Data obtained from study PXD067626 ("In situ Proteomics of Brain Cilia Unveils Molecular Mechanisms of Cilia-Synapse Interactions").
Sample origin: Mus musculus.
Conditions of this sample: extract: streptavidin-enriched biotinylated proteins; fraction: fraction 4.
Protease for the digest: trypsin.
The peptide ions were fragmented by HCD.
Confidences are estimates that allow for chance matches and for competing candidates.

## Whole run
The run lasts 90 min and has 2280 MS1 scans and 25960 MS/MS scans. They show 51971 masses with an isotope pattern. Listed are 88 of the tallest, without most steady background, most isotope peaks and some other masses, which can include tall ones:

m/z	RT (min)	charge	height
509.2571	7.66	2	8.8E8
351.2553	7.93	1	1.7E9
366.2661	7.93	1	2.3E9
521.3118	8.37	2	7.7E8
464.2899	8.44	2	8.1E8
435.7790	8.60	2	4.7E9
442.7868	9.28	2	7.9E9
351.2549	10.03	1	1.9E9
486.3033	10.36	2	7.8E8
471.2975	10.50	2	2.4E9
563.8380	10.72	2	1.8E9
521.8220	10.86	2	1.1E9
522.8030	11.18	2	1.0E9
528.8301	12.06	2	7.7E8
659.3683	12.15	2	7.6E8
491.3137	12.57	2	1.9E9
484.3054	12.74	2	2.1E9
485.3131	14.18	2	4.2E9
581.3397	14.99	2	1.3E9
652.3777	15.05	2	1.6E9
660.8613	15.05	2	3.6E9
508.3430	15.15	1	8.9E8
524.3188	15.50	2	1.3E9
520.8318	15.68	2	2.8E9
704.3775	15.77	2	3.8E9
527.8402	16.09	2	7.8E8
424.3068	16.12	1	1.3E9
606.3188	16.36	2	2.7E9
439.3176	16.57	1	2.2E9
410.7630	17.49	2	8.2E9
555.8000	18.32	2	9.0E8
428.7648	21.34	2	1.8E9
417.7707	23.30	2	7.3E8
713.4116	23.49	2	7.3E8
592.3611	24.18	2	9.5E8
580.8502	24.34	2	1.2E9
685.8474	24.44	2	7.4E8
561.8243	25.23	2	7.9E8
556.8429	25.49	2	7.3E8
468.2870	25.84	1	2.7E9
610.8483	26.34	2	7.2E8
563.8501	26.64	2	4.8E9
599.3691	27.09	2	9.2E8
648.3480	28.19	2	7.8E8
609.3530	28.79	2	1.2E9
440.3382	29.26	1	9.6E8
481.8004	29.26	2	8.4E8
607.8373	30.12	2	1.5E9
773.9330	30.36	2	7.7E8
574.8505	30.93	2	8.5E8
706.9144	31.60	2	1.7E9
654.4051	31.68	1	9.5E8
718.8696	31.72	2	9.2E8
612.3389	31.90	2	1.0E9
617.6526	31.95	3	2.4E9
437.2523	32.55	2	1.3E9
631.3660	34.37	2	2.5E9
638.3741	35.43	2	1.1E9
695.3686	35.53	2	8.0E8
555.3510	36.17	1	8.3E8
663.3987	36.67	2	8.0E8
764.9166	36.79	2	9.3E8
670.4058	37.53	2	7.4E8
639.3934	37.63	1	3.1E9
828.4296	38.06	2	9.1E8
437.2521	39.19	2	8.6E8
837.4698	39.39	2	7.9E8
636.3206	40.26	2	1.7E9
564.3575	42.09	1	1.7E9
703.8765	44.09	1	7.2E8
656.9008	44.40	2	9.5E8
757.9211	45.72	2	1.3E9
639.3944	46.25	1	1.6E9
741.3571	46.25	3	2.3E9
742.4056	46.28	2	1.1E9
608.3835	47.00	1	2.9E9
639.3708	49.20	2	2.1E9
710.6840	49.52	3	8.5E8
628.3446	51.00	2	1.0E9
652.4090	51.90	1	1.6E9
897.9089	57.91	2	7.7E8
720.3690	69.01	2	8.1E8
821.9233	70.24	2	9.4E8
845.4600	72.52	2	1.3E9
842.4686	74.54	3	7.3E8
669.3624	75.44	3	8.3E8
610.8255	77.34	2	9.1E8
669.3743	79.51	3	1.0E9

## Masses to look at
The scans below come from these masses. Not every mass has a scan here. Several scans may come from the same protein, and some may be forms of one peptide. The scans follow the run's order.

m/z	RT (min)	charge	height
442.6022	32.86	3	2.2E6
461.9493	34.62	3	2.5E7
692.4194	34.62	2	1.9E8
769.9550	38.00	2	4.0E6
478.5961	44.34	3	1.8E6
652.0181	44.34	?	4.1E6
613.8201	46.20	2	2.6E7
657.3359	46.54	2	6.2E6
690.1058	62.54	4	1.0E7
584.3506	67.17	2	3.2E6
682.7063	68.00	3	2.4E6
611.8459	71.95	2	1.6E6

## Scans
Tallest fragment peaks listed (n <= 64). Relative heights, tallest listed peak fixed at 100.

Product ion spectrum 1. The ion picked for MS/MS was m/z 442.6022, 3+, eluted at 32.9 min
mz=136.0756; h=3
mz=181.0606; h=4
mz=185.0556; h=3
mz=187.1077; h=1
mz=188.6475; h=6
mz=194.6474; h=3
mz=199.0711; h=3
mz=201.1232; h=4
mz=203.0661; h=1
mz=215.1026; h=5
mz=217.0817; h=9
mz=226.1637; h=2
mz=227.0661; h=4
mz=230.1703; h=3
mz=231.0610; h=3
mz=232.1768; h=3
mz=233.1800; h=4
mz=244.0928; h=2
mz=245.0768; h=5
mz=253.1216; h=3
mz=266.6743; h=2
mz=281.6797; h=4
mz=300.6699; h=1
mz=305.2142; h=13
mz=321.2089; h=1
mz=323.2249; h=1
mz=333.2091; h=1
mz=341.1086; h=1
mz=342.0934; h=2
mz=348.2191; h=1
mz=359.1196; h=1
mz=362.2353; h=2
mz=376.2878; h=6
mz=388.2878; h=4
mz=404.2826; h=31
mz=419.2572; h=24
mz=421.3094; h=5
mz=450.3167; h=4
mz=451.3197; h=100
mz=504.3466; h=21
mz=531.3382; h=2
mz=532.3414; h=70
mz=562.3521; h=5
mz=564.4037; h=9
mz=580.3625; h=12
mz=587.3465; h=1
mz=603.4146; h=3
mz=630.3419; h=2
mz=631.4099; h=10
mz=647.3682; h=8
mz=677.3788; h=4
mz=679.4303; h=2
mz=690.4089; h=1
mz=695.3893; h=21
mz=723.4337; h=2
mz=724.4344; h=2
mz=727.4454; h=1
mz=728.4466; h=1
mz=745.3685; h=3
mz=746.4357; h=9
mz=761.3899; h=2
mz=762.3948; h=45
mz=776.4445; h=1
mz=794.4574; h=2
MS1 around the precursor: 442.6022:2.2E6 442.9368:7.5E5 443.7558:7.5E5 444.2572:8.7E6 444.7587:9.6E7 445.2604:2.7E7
Putative peptide: [TMTpro]-GGLVDEK[TMTpro] (confidence 99%)
Peak labels: 451.3197 y1 | 532.3414 b3 | 419.2572 b2 | 504.3466 a3 | 695.3893 y3 | 305.2142 cleaved tag | 580.3625 y2 | 631.4099 b4 | 746.4357 b5 | 217.0817 internal DE-CO | 215.1026 internal VD | 562.3521 y2-H2O | 245.0768 internal DE | 677.3788 y3-H2O | 281.6797 y2-H2O^2+ | 227.0661 internal DE-H2O | 603.4146 a4 | 794.4574 y4 | 362.2353 b1 | 226.1637 y1^2+ | 187.1077 internal VD-CO | 776.4445 y4-H2O

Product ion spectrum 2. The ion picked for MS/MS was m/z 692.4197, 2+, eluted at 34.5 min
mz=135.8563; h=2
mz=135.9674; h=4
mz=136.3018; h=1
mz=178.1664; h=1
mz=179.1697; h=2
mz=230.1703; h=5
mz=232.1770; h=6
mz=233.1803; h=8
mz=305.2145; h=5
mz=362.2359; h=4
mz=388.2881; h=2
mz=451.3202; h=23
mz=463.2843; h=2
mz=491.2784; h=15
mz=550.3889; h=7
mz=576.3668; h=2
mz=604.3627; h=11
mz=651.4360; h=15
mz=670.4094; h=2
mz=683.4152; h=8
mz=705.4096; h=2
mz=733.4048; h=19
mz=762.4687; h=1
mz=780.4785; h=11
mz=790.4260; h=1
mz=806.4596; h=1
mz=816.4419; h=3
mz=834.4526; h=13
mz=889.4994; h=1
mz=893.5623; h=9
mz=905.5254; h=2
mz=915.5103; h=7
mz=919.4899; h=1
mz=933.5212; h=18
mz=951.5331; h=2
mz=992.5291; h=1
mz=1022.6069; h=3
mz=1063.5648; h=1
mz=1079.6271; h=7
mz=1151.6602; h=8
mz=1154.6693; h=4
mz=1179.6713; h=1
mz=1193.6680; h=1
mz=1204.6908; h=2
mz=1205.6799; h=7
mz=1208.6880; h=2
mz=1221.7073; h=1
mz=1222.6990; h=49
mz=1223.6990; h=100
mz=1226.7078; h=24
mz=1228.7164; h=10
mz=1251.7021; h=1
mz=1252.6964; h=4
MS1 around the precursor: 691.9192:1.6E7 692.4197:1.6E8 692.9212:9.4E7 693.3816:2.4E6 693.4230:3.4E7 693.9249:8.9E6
Putative peptide: [TMTpro]-GEIETVK[TMTpro] (confidence 99%)
Peak labels: 451.3202 y1 | 733.4048 b4 | 933.5212 b6 | 491.2784 b2 | 651.4360 y3 | 834.4526 b5 | 780.4785 y4 | 604.3627 b3 | 893.5623 y5 | 683.4152 p-H2O^2+ | 915.5103 b6-H2O | 550.3889 y2 | 305.2145 cleaved tag | 362.2359 b1 | 816.4419 b5-H2O | 1022.6069 y6 | 576.3668 a3 | 463.2843 a2 | 905.5254 a6 | 705.4096 a4 | 762.4687 y4-H2O | 806.4596 a5

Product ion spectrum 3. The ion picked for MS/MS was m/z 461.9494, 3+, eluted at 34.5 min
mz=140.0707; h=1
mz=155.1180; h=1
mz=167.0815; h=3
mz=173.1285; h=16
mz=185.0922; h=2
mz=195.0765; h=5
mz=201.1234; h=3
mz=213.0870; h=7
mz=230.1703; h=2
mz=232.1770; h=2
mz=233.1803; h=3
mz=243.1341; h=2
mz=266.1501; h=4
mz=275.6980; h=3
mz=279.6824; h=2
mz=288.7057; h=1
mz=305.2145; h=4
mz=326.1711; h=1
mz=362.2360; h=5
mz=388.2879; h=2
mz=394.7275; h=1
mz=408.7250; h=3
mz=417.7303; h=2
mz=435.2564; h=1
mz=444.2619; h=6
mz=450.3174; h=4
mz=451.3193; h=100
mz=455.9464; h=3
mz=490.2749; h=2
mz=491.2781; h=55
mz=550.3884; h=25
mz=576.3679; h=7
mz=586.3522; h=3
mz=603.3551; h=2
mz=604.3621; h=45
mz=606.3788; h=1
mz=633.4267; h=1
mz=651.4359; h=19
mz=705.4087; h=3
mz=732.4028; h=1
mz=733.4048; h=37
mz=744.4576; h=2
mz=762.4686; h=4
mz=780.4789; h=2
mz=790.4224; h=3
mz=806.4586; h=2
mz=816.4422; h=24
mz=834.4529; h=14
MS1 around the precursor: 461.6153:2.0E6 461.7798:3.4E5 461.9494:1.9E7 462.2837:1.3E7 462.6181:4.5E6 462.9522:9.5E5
The same neutral mass as scan 2, at another charge and at about the same time. The peaks in common include that scan's b2, b3, b4, b5, y1, y2, y3 and y4.
Putative peptide: [TMTpro]-GEIETVK[TMTpro] (confidence 99%)
Peak labels: 451.3193 y1 | 491.2781 b2 | 604.3621 b3 | 733.4048 b4 | 550.3884 y2 | 816.4422 b5-H2O | 651.4359 y3 | 173.1285 internal TV-CO | 834.4529 b5 | 576.3679 a3 | 362.2360 b1 | 762.4686 y4-H2O | 305.2145 cleaved tag | 275.6980 y2^2+ | 705.4087 a4 | 201.1234 internal TV | 455.9464 p-H2O^3+ | 586.3522 b3-H2O | 780.4789 y4 | 806.4586 a5 | 243.1341 internal EI | 633.4267 y3-H2O

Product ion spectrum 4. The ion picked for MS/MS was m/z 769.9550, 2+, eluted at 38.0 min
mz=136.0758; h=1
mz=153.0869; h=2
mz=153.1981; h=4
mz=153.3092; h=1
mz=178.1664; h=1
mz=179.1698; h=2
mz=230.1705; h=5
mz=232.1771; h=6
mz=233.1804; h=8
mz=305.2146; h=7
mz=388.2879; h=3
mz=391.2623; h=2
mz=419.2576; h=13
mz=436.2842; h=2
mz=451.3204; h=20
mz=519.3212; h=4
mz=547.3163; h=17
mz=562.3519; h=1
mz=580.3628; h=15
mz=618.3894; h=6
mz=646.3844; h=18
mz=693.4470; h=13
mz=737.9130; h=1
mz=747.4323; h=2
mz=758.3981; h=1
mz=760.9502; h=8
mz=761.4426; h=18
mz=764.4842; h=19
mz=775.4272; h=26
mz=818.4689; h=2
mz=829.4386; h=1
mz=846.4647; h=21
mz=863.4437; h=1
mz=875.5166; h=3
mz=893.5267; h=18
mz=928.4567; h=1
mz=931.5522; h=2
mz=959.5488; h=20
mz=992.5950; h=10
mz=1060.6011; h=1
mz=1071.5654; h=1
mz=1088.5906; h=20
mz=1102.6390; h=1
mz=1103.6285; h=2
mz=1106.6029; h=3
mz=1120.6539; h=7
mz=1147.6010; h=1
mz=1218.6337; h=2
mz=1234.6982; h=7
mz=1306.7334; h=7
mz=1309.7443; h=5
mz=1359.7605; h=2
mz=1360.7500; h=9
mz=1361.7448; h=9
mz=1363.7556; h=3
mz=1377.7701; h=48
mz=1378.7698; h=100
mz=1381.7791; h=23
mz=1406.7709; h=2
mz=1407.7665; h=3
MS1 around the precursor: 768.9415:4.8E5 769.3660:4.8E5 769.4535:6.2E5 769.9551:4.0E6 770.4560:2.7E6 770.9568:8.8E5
Putative peptide: [TMTpro]-NQVEALEK[TMTpro] (confidence 99%)
Peak labels: 775.4272 b4 | 846.4647 b5 | 1088.5906 b7 | 959.5488 b6 | 451.3204 y1 | 764.4842 y4 | 893.5267 y5 | 646.3844 b3 | 761.4426 p-NH3^2+ | 547.3163 b2 | 580.3628 y2 | 693.4470 y3 | 419.2576 b1 | 992.5950 y6 | 760.9502 p-H2O^2+ | 305.2146 cleaved tag | 1120.6539 y7 | 618.3894 a3 | 519.3212 a2 | 875.5166 y5-H2O | 747.4323 a4 | 1103.6285 y7-NH3 | 818.4689 a5 | 391.2623 a1 | 931.5522 a6 | 562.3519 y2-H2O | 758.3981 b4-NH3 | 1071.5654 b7-NH3 | 1060.6011 a7 | 1102.6390 y7-H2O | 829.4386 b5-NH3

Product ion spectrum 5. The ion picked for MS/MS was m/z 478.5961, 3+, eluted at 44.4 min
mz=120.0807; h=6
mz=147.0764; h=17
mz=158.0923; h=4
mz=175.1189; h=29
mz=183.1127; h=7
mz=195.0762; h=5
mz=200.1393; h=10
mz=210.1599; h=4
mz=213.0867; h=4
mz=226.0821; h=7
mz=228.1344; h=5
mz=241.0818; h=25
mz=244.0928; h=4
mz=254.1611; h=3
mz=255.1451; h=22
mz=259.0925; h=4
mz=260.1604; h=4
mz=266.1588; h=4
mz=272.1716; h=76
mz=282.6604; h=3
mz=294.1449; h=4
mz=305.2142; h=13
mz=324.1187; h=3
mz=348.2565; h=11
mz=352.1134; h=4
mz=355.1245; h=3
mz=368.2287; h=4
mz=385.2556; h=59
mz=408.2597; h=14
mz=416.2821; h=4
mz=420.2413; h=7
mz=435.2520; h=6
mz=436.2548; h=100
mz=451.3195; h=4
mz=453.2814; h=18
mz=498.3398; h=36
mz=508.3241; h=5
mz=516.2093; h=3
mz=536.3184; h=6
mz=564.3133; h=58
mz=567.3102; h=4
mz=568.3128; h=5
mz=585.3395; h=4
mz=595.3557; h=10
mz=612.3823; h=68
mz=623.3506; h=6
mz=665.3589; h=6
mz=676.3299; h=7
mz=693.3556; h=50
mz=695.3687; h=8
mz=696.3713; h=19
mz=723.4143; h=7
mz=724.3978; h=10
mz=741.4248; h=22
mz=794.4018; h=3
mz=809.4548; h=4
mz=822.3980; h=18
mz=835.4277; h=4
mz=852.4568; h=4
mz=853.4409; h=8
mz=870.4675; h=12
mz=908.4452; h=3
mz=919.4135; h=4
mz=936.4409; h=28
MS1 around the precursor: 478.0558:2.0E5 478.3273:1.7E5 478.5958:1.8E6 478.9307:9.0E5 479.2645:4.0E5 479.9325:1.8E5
Putative peptide: [TMTpro]-MQEENIIPR (confidence 99%)
Peak labels: 436.2548 b1 | 272.1716 y2 | 612.3823 y5 | 385.2556 y3 | 564.3133 b2 | 693.3556 b3 | 498.3398 y4 | 175.1189 y1 | 936.4409 b5 | 241.0818 internal EE-H2O | 255.1451 y2-NH3 | 741.4248 y6 | 822.3980 b4 | 408.2597 a1 | 305.2142 cleaved tag | 870.4675 y7 | 200.1393 internal NI-CO | 724.3978 y6-NH3 | 595.3557 y5-NH3 | 853.4409 y7-NH3 | 226.0821 internal EN-H2O | 676.3299 b3-NH3 | 723.4143 y6-H2O | 665.3589 a3 | 536.3184 a2 | 228.1344 internal NI | 259.0925 internal EE | 852.4568 y7-H2O | 244.0928 internal EN | 919.4135 b5-NH3 | 368.2287 y3-NH3 | 158.0923 y1-NH3 | 794.4018 a4 | 908.4452 a5 | 254.1611 y2-H2O

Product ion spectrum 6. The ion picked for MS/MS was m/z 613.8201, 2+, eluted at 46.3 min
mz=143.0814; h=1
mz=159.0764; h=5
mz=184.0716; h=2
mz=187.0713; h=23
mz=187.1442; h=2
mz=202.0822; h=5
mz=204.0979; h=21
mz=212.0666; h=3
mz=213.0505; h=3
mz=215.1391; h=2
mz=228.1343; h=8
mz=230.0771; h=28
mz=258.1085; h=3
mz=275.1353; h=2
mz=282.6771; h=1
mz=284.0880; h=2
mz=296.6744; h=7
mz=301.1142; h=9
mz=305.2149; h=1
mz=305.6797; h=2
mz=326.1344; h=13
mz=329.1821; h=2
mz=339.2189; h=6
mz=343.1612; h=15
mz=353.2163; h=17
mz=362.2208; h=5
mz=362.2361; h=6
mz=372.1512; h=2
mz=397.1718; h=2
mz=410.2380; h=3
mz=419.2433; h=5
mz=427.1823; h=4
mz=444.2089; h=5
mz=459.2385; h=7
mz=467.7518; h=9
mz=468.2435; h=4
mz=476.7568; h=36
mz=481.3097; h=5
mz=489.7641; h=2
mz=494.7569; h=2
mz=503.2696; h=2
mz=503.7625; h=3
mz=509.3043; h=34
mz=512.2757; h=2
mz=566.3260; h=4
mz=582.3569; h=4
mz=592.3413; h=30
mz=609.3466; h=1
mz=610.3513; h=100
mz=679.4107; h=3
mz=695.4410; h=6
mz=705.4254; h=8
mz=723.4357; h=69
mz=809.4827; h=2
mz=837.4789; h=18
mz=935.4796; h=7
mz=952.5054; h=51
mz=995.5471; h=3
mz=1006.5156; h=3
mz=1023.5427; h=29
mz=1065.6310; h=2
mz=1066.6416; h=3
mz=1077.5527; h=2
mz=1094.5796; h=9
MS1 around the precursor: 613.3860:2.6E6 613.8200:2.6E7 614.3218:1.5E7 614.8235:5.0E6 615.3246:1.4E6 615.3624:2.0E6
Putative peptide: [TMTpro]-GFTLNDAAN (confidence 99%)
Peak labels: 610.3513 b3 | 723.4357 b4 | 952.5054 b6 | 509.3043 b2 | 592.3413 b3-H2O | 1023.5427 b7 | 230.0771 internal ND | 187.0713 y2-NH3 | 204.0979 y2 | 837.4789 b5 | 343.1612 internal LND | 301.1142 internal NDA | 1094.5796 b8 | 228.1343 internal LN | 705.4254 b4-H2O | 935.4796 b6-NH3 | 362.2361 b1 | 695.4410 a4 | 202.0822 internal ND-CO | 444.2089 internal TLND | 481.3097 a2 | 582.3569 a3 | 995.5471 a7 | 1006.5156 b7-NH3 | 258.1085 y3-NH3 | 187.1442 internal TL-CO | 809.4827 a5 | 215.1391 internal TL | 372.1512 y4-H2O | 1077.5527 b8-NH3 | 329.1821 internal TLN | 275.1353 y3 | 305.2149 cleaved tag | 143.0814 internal AA

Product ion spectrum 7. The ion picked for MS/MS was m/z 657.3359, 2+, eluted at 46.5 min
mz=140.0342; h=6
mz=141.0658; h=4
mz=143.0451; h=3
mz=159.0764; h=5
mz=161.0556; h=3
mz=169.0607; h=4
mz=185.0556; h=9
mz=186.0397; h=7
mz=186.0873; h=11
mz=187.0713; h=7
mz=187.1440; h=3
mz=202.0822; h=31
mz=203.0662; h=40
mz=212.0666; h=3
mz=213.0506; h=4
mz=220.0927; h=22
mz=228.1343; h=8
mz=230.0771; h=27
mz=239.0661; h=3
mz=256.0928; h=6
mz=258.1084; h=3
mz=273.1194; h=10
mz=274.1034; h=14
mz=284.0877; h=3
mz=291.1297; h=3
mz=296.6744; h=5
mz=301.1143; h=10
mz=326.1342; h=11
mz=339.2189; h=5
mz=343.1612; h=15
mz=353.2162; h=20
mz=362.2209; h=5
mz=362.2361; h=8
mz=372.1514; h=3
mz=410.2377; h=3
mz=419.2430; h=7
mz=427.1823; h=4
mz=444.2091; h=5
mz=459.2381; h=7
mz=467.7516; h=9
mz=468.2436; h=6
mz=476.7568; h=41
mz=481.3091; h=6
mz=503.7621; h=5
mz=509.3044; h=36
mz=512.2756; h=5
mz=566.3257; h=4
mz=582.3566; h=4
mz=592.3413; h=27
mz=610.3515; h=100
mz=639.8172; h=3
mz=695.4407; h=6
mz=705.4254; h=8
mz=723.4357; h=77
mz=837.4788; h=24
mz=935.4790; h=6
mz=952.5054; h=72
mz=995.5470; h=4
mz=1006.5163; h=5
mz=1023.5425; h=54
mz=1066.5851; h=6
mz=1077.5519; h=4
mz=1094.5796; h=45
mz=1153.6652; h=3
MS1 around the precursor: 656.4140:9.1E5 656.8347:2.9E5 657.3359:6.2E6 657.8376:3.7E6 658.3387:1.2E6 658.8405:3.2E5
Relative to scan 6, the neutral mass is about 87.03 Da heavier. The peaks in common include that scan's b1, b2, b3, b4, b5, b6, b7 and b8. Moved by the same mass: that scan's y2 to 291.1297 (y3 here).
Putative peptide: [TMTpro]-GFTLNDAANS (confidence 99%)
Peak labels: 610.3515 b3 | 723.4357 b4 | 952.5054 b6 | 1023.5425 b7 | 1094.5796 b8 | 203.0662 y2-NH3 | 509.3044 b2 | 202.0822 y2-H2O | 230.0771 internal ND | 592.3413 b3-H2O | 837.4788 b5 | 220.0927 y2 | 343.1612 internal LND | 274.1034 y3-NH3 | 186.0873 internal AN | 273.1194 y3-H2O | 301.1143 internal NDA | 362.2361 b1 | 228.1343 internal LN | 705.4254 b4-H2O | 187.0713 internal DA | 695.4407 a4 | 935.4790 b6-NH3 | 1066.5851 a8 | 481.3091 a2 | 444.2091 internal TLND | 159.0764 internal DA-CO | 1006.5163 b7-NH3 | 995.5470 a7 | 582.3566 a3 | 1077.5519 b8-NH3 | 291.1297 y3 | 372.1514 internal NDAA | 258.1084 internal DAA

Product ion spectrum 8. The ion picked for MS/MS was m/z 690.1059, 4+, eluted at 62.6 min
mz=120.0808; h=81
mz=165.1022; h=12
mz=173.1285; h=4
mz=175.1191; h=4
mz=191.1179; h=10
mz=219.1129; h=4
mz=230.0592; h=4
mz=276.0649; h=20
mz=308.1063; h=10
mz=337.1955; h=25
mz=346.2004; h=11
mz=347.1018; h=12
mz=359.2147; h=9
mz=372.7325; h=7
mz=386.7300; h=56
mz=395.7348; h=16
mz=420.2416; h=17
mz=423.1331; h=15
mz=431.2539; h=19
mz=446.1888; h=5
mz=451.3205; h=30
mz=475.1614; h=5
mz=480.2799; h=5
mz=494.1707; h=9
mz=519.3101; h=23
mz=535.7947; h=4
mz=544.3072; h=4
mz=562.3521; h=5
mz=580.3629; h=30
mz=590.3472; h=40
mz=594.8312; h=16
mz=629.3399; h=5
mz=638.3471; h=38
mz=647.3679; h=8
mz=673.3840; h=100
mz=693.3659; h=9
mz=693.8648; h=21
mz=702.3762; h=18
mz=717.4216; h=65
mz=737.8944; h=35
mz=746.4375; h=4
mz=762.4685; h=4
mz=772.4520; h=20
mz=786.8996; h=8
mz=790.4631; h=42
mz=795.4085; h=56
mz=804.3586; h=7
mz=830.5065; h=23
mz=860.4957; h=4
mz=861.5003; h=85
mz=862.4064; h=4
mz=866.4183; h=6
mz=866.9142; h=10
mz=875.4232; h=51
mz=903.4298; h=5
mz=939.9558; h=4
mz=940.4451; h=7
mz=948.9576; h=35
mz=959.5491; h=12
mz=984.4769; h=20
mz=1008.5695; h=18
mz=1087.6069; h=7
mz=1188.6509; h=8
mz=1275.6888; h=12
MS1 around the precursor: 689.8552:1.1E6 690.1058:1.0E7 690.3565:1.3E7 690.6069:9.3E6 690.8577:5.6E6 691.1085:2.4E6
Putative peptide: [TMTpro]-DVATVAFC[Carbamidomethyl]DAQSTQEIHEK[TMTpro] (confidence 99%)
Peak labels: 673.3840 b4-H2O | 861.5003 b6 | 120.0808 immonium F | 717.4216 y3 | 795.4085 y11^2+ | 875.4232 y12^2+ | 790.4631 b5 | 590.3472 b3 | 638.3471 y8^2+ | 948.9576 y13^2+ | 737.8944 y10^2+ | 580.3629 y2 | 451.3205 y1 | 519.3101 b2 | 830.5065 y4 | 693.8648 y9-NH3^2+ | 984.4769 y14^2+ | 772.4520 b5-H2O | 276.0649 internal C[Carbamidomethyl]D | 702.3762 y9^2+ | 1008.5695 b7 | 420.2416 b1 | 594.8312 y7^2+ | 423.1331 internal FC[Carbamidomethyl]D | 959.5491 y5 | 347.1018 internal C[Carbamidomethyl]DA | 1275.6888 y8 | 308.1063 internal FC[Carbamidomethyl] | 191.1179 internal AF-CO | 866.9142 y12-NH3^2+ | 693.3659 y9-H2O^2+ | 359.2147 y3^2+ | 494.1707 internal AFC[Carbamidomethyl]D | 786.8996 y11-NH3^2+ | 1188.6509 y7 | 940.4451 y13-NH3^2+ | 1087.6069 y6 | 866.4183 y12-H2O^2+ | 446.1888 internal STQE | 475.1614 internal C[Carbamidomethyl]DAQ | 480.2799 y5^2+ | 562.3521 a3 | 629.3399 y8-H2O^2+ | 939.9558 y13-H2O^2+ | 219.1129 internal AF | 762.4685 a5 | 535.7947 y6-NH3^2+ | 544.3072 y6^2+

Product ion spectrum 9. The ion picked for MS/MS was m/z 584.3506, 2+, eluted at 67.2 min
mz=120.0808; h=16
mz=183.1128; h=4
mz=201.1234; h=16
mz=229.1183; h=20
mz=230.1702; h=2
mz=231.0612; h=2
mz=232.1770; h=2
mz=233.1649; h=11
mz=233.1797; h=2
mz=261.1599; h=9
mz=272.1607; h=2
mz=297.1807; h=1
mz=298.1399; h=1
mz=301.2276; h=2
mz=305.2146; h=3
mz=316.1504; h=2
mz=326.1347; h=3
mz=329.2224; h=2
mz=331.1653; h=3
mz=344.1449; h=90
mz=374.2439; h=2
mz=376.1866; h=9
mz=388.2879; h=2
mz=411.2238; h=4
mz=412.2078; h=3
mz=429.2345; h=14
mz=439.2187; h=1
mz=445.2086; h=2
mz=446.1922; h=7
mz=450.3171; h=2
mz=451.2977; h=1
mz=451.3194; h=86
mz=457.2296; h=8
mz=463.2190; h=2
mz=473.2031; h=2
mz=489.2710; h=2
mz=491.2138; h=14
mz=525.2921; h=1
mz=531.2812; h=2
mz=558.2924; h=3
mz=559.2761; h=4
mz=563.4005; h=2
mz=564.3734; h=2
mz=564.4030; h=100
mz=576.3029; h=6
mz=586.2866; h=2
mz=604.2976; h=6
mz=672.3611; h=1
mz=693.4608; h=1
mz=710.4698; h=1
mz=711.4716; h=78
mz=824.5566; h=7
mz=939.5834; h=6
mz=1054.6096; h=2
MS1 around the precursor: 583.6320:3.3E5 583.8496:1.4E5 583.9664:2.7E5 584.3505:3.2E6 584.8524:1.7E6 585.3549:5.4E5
Putative peptide: LDDLFLK[TMTpro] (confidence 99%)
Peak labels: 564.4030 y2 | 344.1449 b3 | 451.3194 y1 | 711.4716 y3 | 229.1183 b2 | 201.1234 a2 | 120.0808 immonium F | 429.2345 a4 | 491.2138 internal DDLF | 233.1649 internal LF-CO | 261.1599 internal LF | 376.1866 internal DLF | 457.2296 b4 | 824.5566 y4 | 604.2976 b5 | 576.3029 a5 | 939.5834 y5 | 326.1347 b3-H2O | 305.2146 cleaved tag | 231.0612 internal DD | 316.1504 a3 | 489.2710 internal DLFL | 1054.6096 y6 | 586.2866 b5-H2O | 374.2439 internal LFL | 439.2187 b4-H2O | 693.4608 y3-H2O

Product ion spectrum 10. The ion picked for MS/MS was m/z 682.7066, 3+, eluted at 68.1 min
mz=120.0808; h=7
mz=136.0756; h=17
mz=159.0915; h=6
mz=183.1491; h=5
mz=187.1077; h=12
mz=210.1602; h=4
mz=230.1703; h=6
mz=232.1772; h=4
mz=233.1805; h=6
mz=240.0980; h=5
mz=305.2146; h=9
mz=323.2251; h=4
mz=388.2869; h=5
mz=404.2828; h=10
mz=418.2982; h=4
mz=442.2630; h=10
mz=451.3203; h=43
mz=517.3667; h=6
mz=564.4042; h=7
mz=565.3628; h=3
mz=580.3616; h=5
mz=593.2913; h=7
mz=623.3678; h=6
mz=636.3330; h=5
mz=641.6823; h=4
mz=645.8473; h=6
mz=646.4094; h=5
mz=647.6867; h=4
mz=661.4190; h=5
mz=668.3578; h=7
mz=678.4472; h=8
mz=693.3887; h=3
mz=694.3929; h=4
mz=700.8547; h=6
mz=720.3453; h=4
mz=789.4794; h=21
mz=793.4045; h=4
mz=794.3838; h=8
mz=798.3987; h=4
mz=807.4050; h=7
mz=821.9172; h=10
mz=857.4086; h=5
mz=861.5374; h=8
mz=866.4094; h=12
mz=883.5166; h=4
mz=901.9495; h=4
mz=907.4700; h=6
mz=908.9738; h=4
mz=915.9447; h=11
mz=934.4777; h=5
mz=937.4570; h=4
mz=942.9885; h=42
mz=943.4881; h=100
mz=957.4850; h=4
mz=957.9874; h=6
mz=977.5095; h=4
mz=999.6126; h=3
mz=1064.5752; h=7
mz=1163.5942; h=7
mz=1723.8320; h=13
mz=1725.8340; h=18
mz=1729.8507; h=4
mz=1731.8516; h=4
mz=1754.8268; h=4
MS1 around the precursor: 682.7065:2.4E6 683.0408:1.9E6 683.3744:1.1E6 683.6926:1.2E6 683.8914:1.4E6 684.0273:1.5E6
Putative peptide: no peptide assigned

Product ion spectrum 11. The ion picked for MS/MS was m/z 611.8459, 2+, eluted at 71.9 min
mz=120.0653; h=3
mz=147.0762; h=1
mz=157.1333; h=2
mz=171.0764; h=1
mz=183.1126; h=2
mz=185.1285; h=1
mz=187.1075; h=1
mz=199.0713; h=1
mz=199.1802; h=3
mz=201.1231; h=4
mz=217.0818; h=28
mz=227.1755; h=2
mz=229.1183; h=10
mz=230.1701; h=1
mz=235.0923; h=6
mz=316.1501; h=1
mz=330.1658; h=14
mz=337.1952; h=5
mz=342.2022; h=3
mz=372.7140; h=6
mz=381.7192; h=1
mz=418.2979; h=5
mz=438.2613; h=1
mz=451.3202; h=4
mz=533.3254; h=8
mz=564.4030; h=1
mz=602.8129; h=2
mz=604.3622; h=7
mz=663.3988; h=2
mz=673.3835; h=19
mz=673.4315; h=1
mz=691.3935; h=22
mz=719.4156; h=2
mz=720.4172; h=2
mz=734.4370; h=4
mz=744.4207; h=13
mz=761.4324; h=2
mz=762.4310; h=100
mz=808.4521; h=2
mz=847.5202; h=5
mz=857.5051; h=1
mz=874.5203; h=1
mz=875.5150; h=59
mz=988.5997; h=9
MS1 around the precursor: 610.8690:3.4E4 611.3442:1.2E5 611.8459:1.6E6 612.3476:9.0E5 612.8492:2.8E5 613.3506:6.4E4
Putative peptide: [TMTpro]-LDASAILDT (confidence 99%)
Peak labels: 762.4310 b5 | 875.5150 b6 | 217.0818 y2-H2O | 691.3935 b4 | 673.3835 b4-H2O | 330.1658 y3-H2O | 744.4207 b5-H2O | 229.1183 internal LD | 988.5997 b7 | 533.3254 b2 | 604.3622 b3 | 235.0923 y2 | 847.5202 a6 | 418.2979 b1 | 734.4370 a5 | 201.1231 internal LD-CO | 199.1802 internal IL-CO | 342.2022 internal ILD | 120.0653 y1 | 157.1333 internal AI-CO | 227.1755 internal IL | 663.3988 a4 | 185.1285 internal AI | 857.5051 b6-H2O

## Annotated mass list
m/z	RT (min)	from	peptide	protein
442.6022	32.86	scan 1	[TMTpro]-GGLVDEK[TMTpro]	Ctbp1 (or a close relative)
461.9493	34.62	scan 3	[TMTpro]-GEIETVK[TMTpro]	Lrpprc
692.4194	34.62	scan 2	[TMTpro]-GEIETVK[TMTpro]	Lrpprc
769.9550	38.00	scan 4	[TMTpro]-NQVEALEK[TMTpro]	Lrpprc
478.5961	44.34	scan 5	[TMTpro]-MQEENIIPR	Lrpprc
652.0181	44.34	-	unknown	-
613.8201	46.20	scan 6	[TMTpro]-GFTLNDAAN	Lrpprc
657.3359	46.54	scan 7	[TMTpro]-GFTLNDAANS	Lrpprc
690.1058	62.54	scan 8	[TMTpro]-DVATVAFC[Carbamidomethyl]DAQSTQEIHEK[TMTpro]	Ctbp1
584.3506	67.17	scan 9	LDDLFLK[TMTpro]	Lrpprc
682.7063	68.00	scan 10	unknown	-
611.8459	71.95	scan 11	[TMTpro]-LDASAILDT	Lrpprc

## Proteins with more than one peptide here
- Scans 1 and 8: 2 peptides of C-terminal-binding protein 1 (Ctbp1, O88712). These scans cover residues 47-65 and 267-273 of its 441 residues. 1 of the peptides could also come from a close relative.
- Scans 2, 3, 4, 5, 6, 7, 9 and 11: 7 peptides of Leucine-rich PPR motif-containing protein, mitochondrial (Lrpprc, Q6PB66). These scans cover residues 739-747, 799-805, 933-940, 980-988, 1098-1107 and 1349-1355 of its 1392 residues.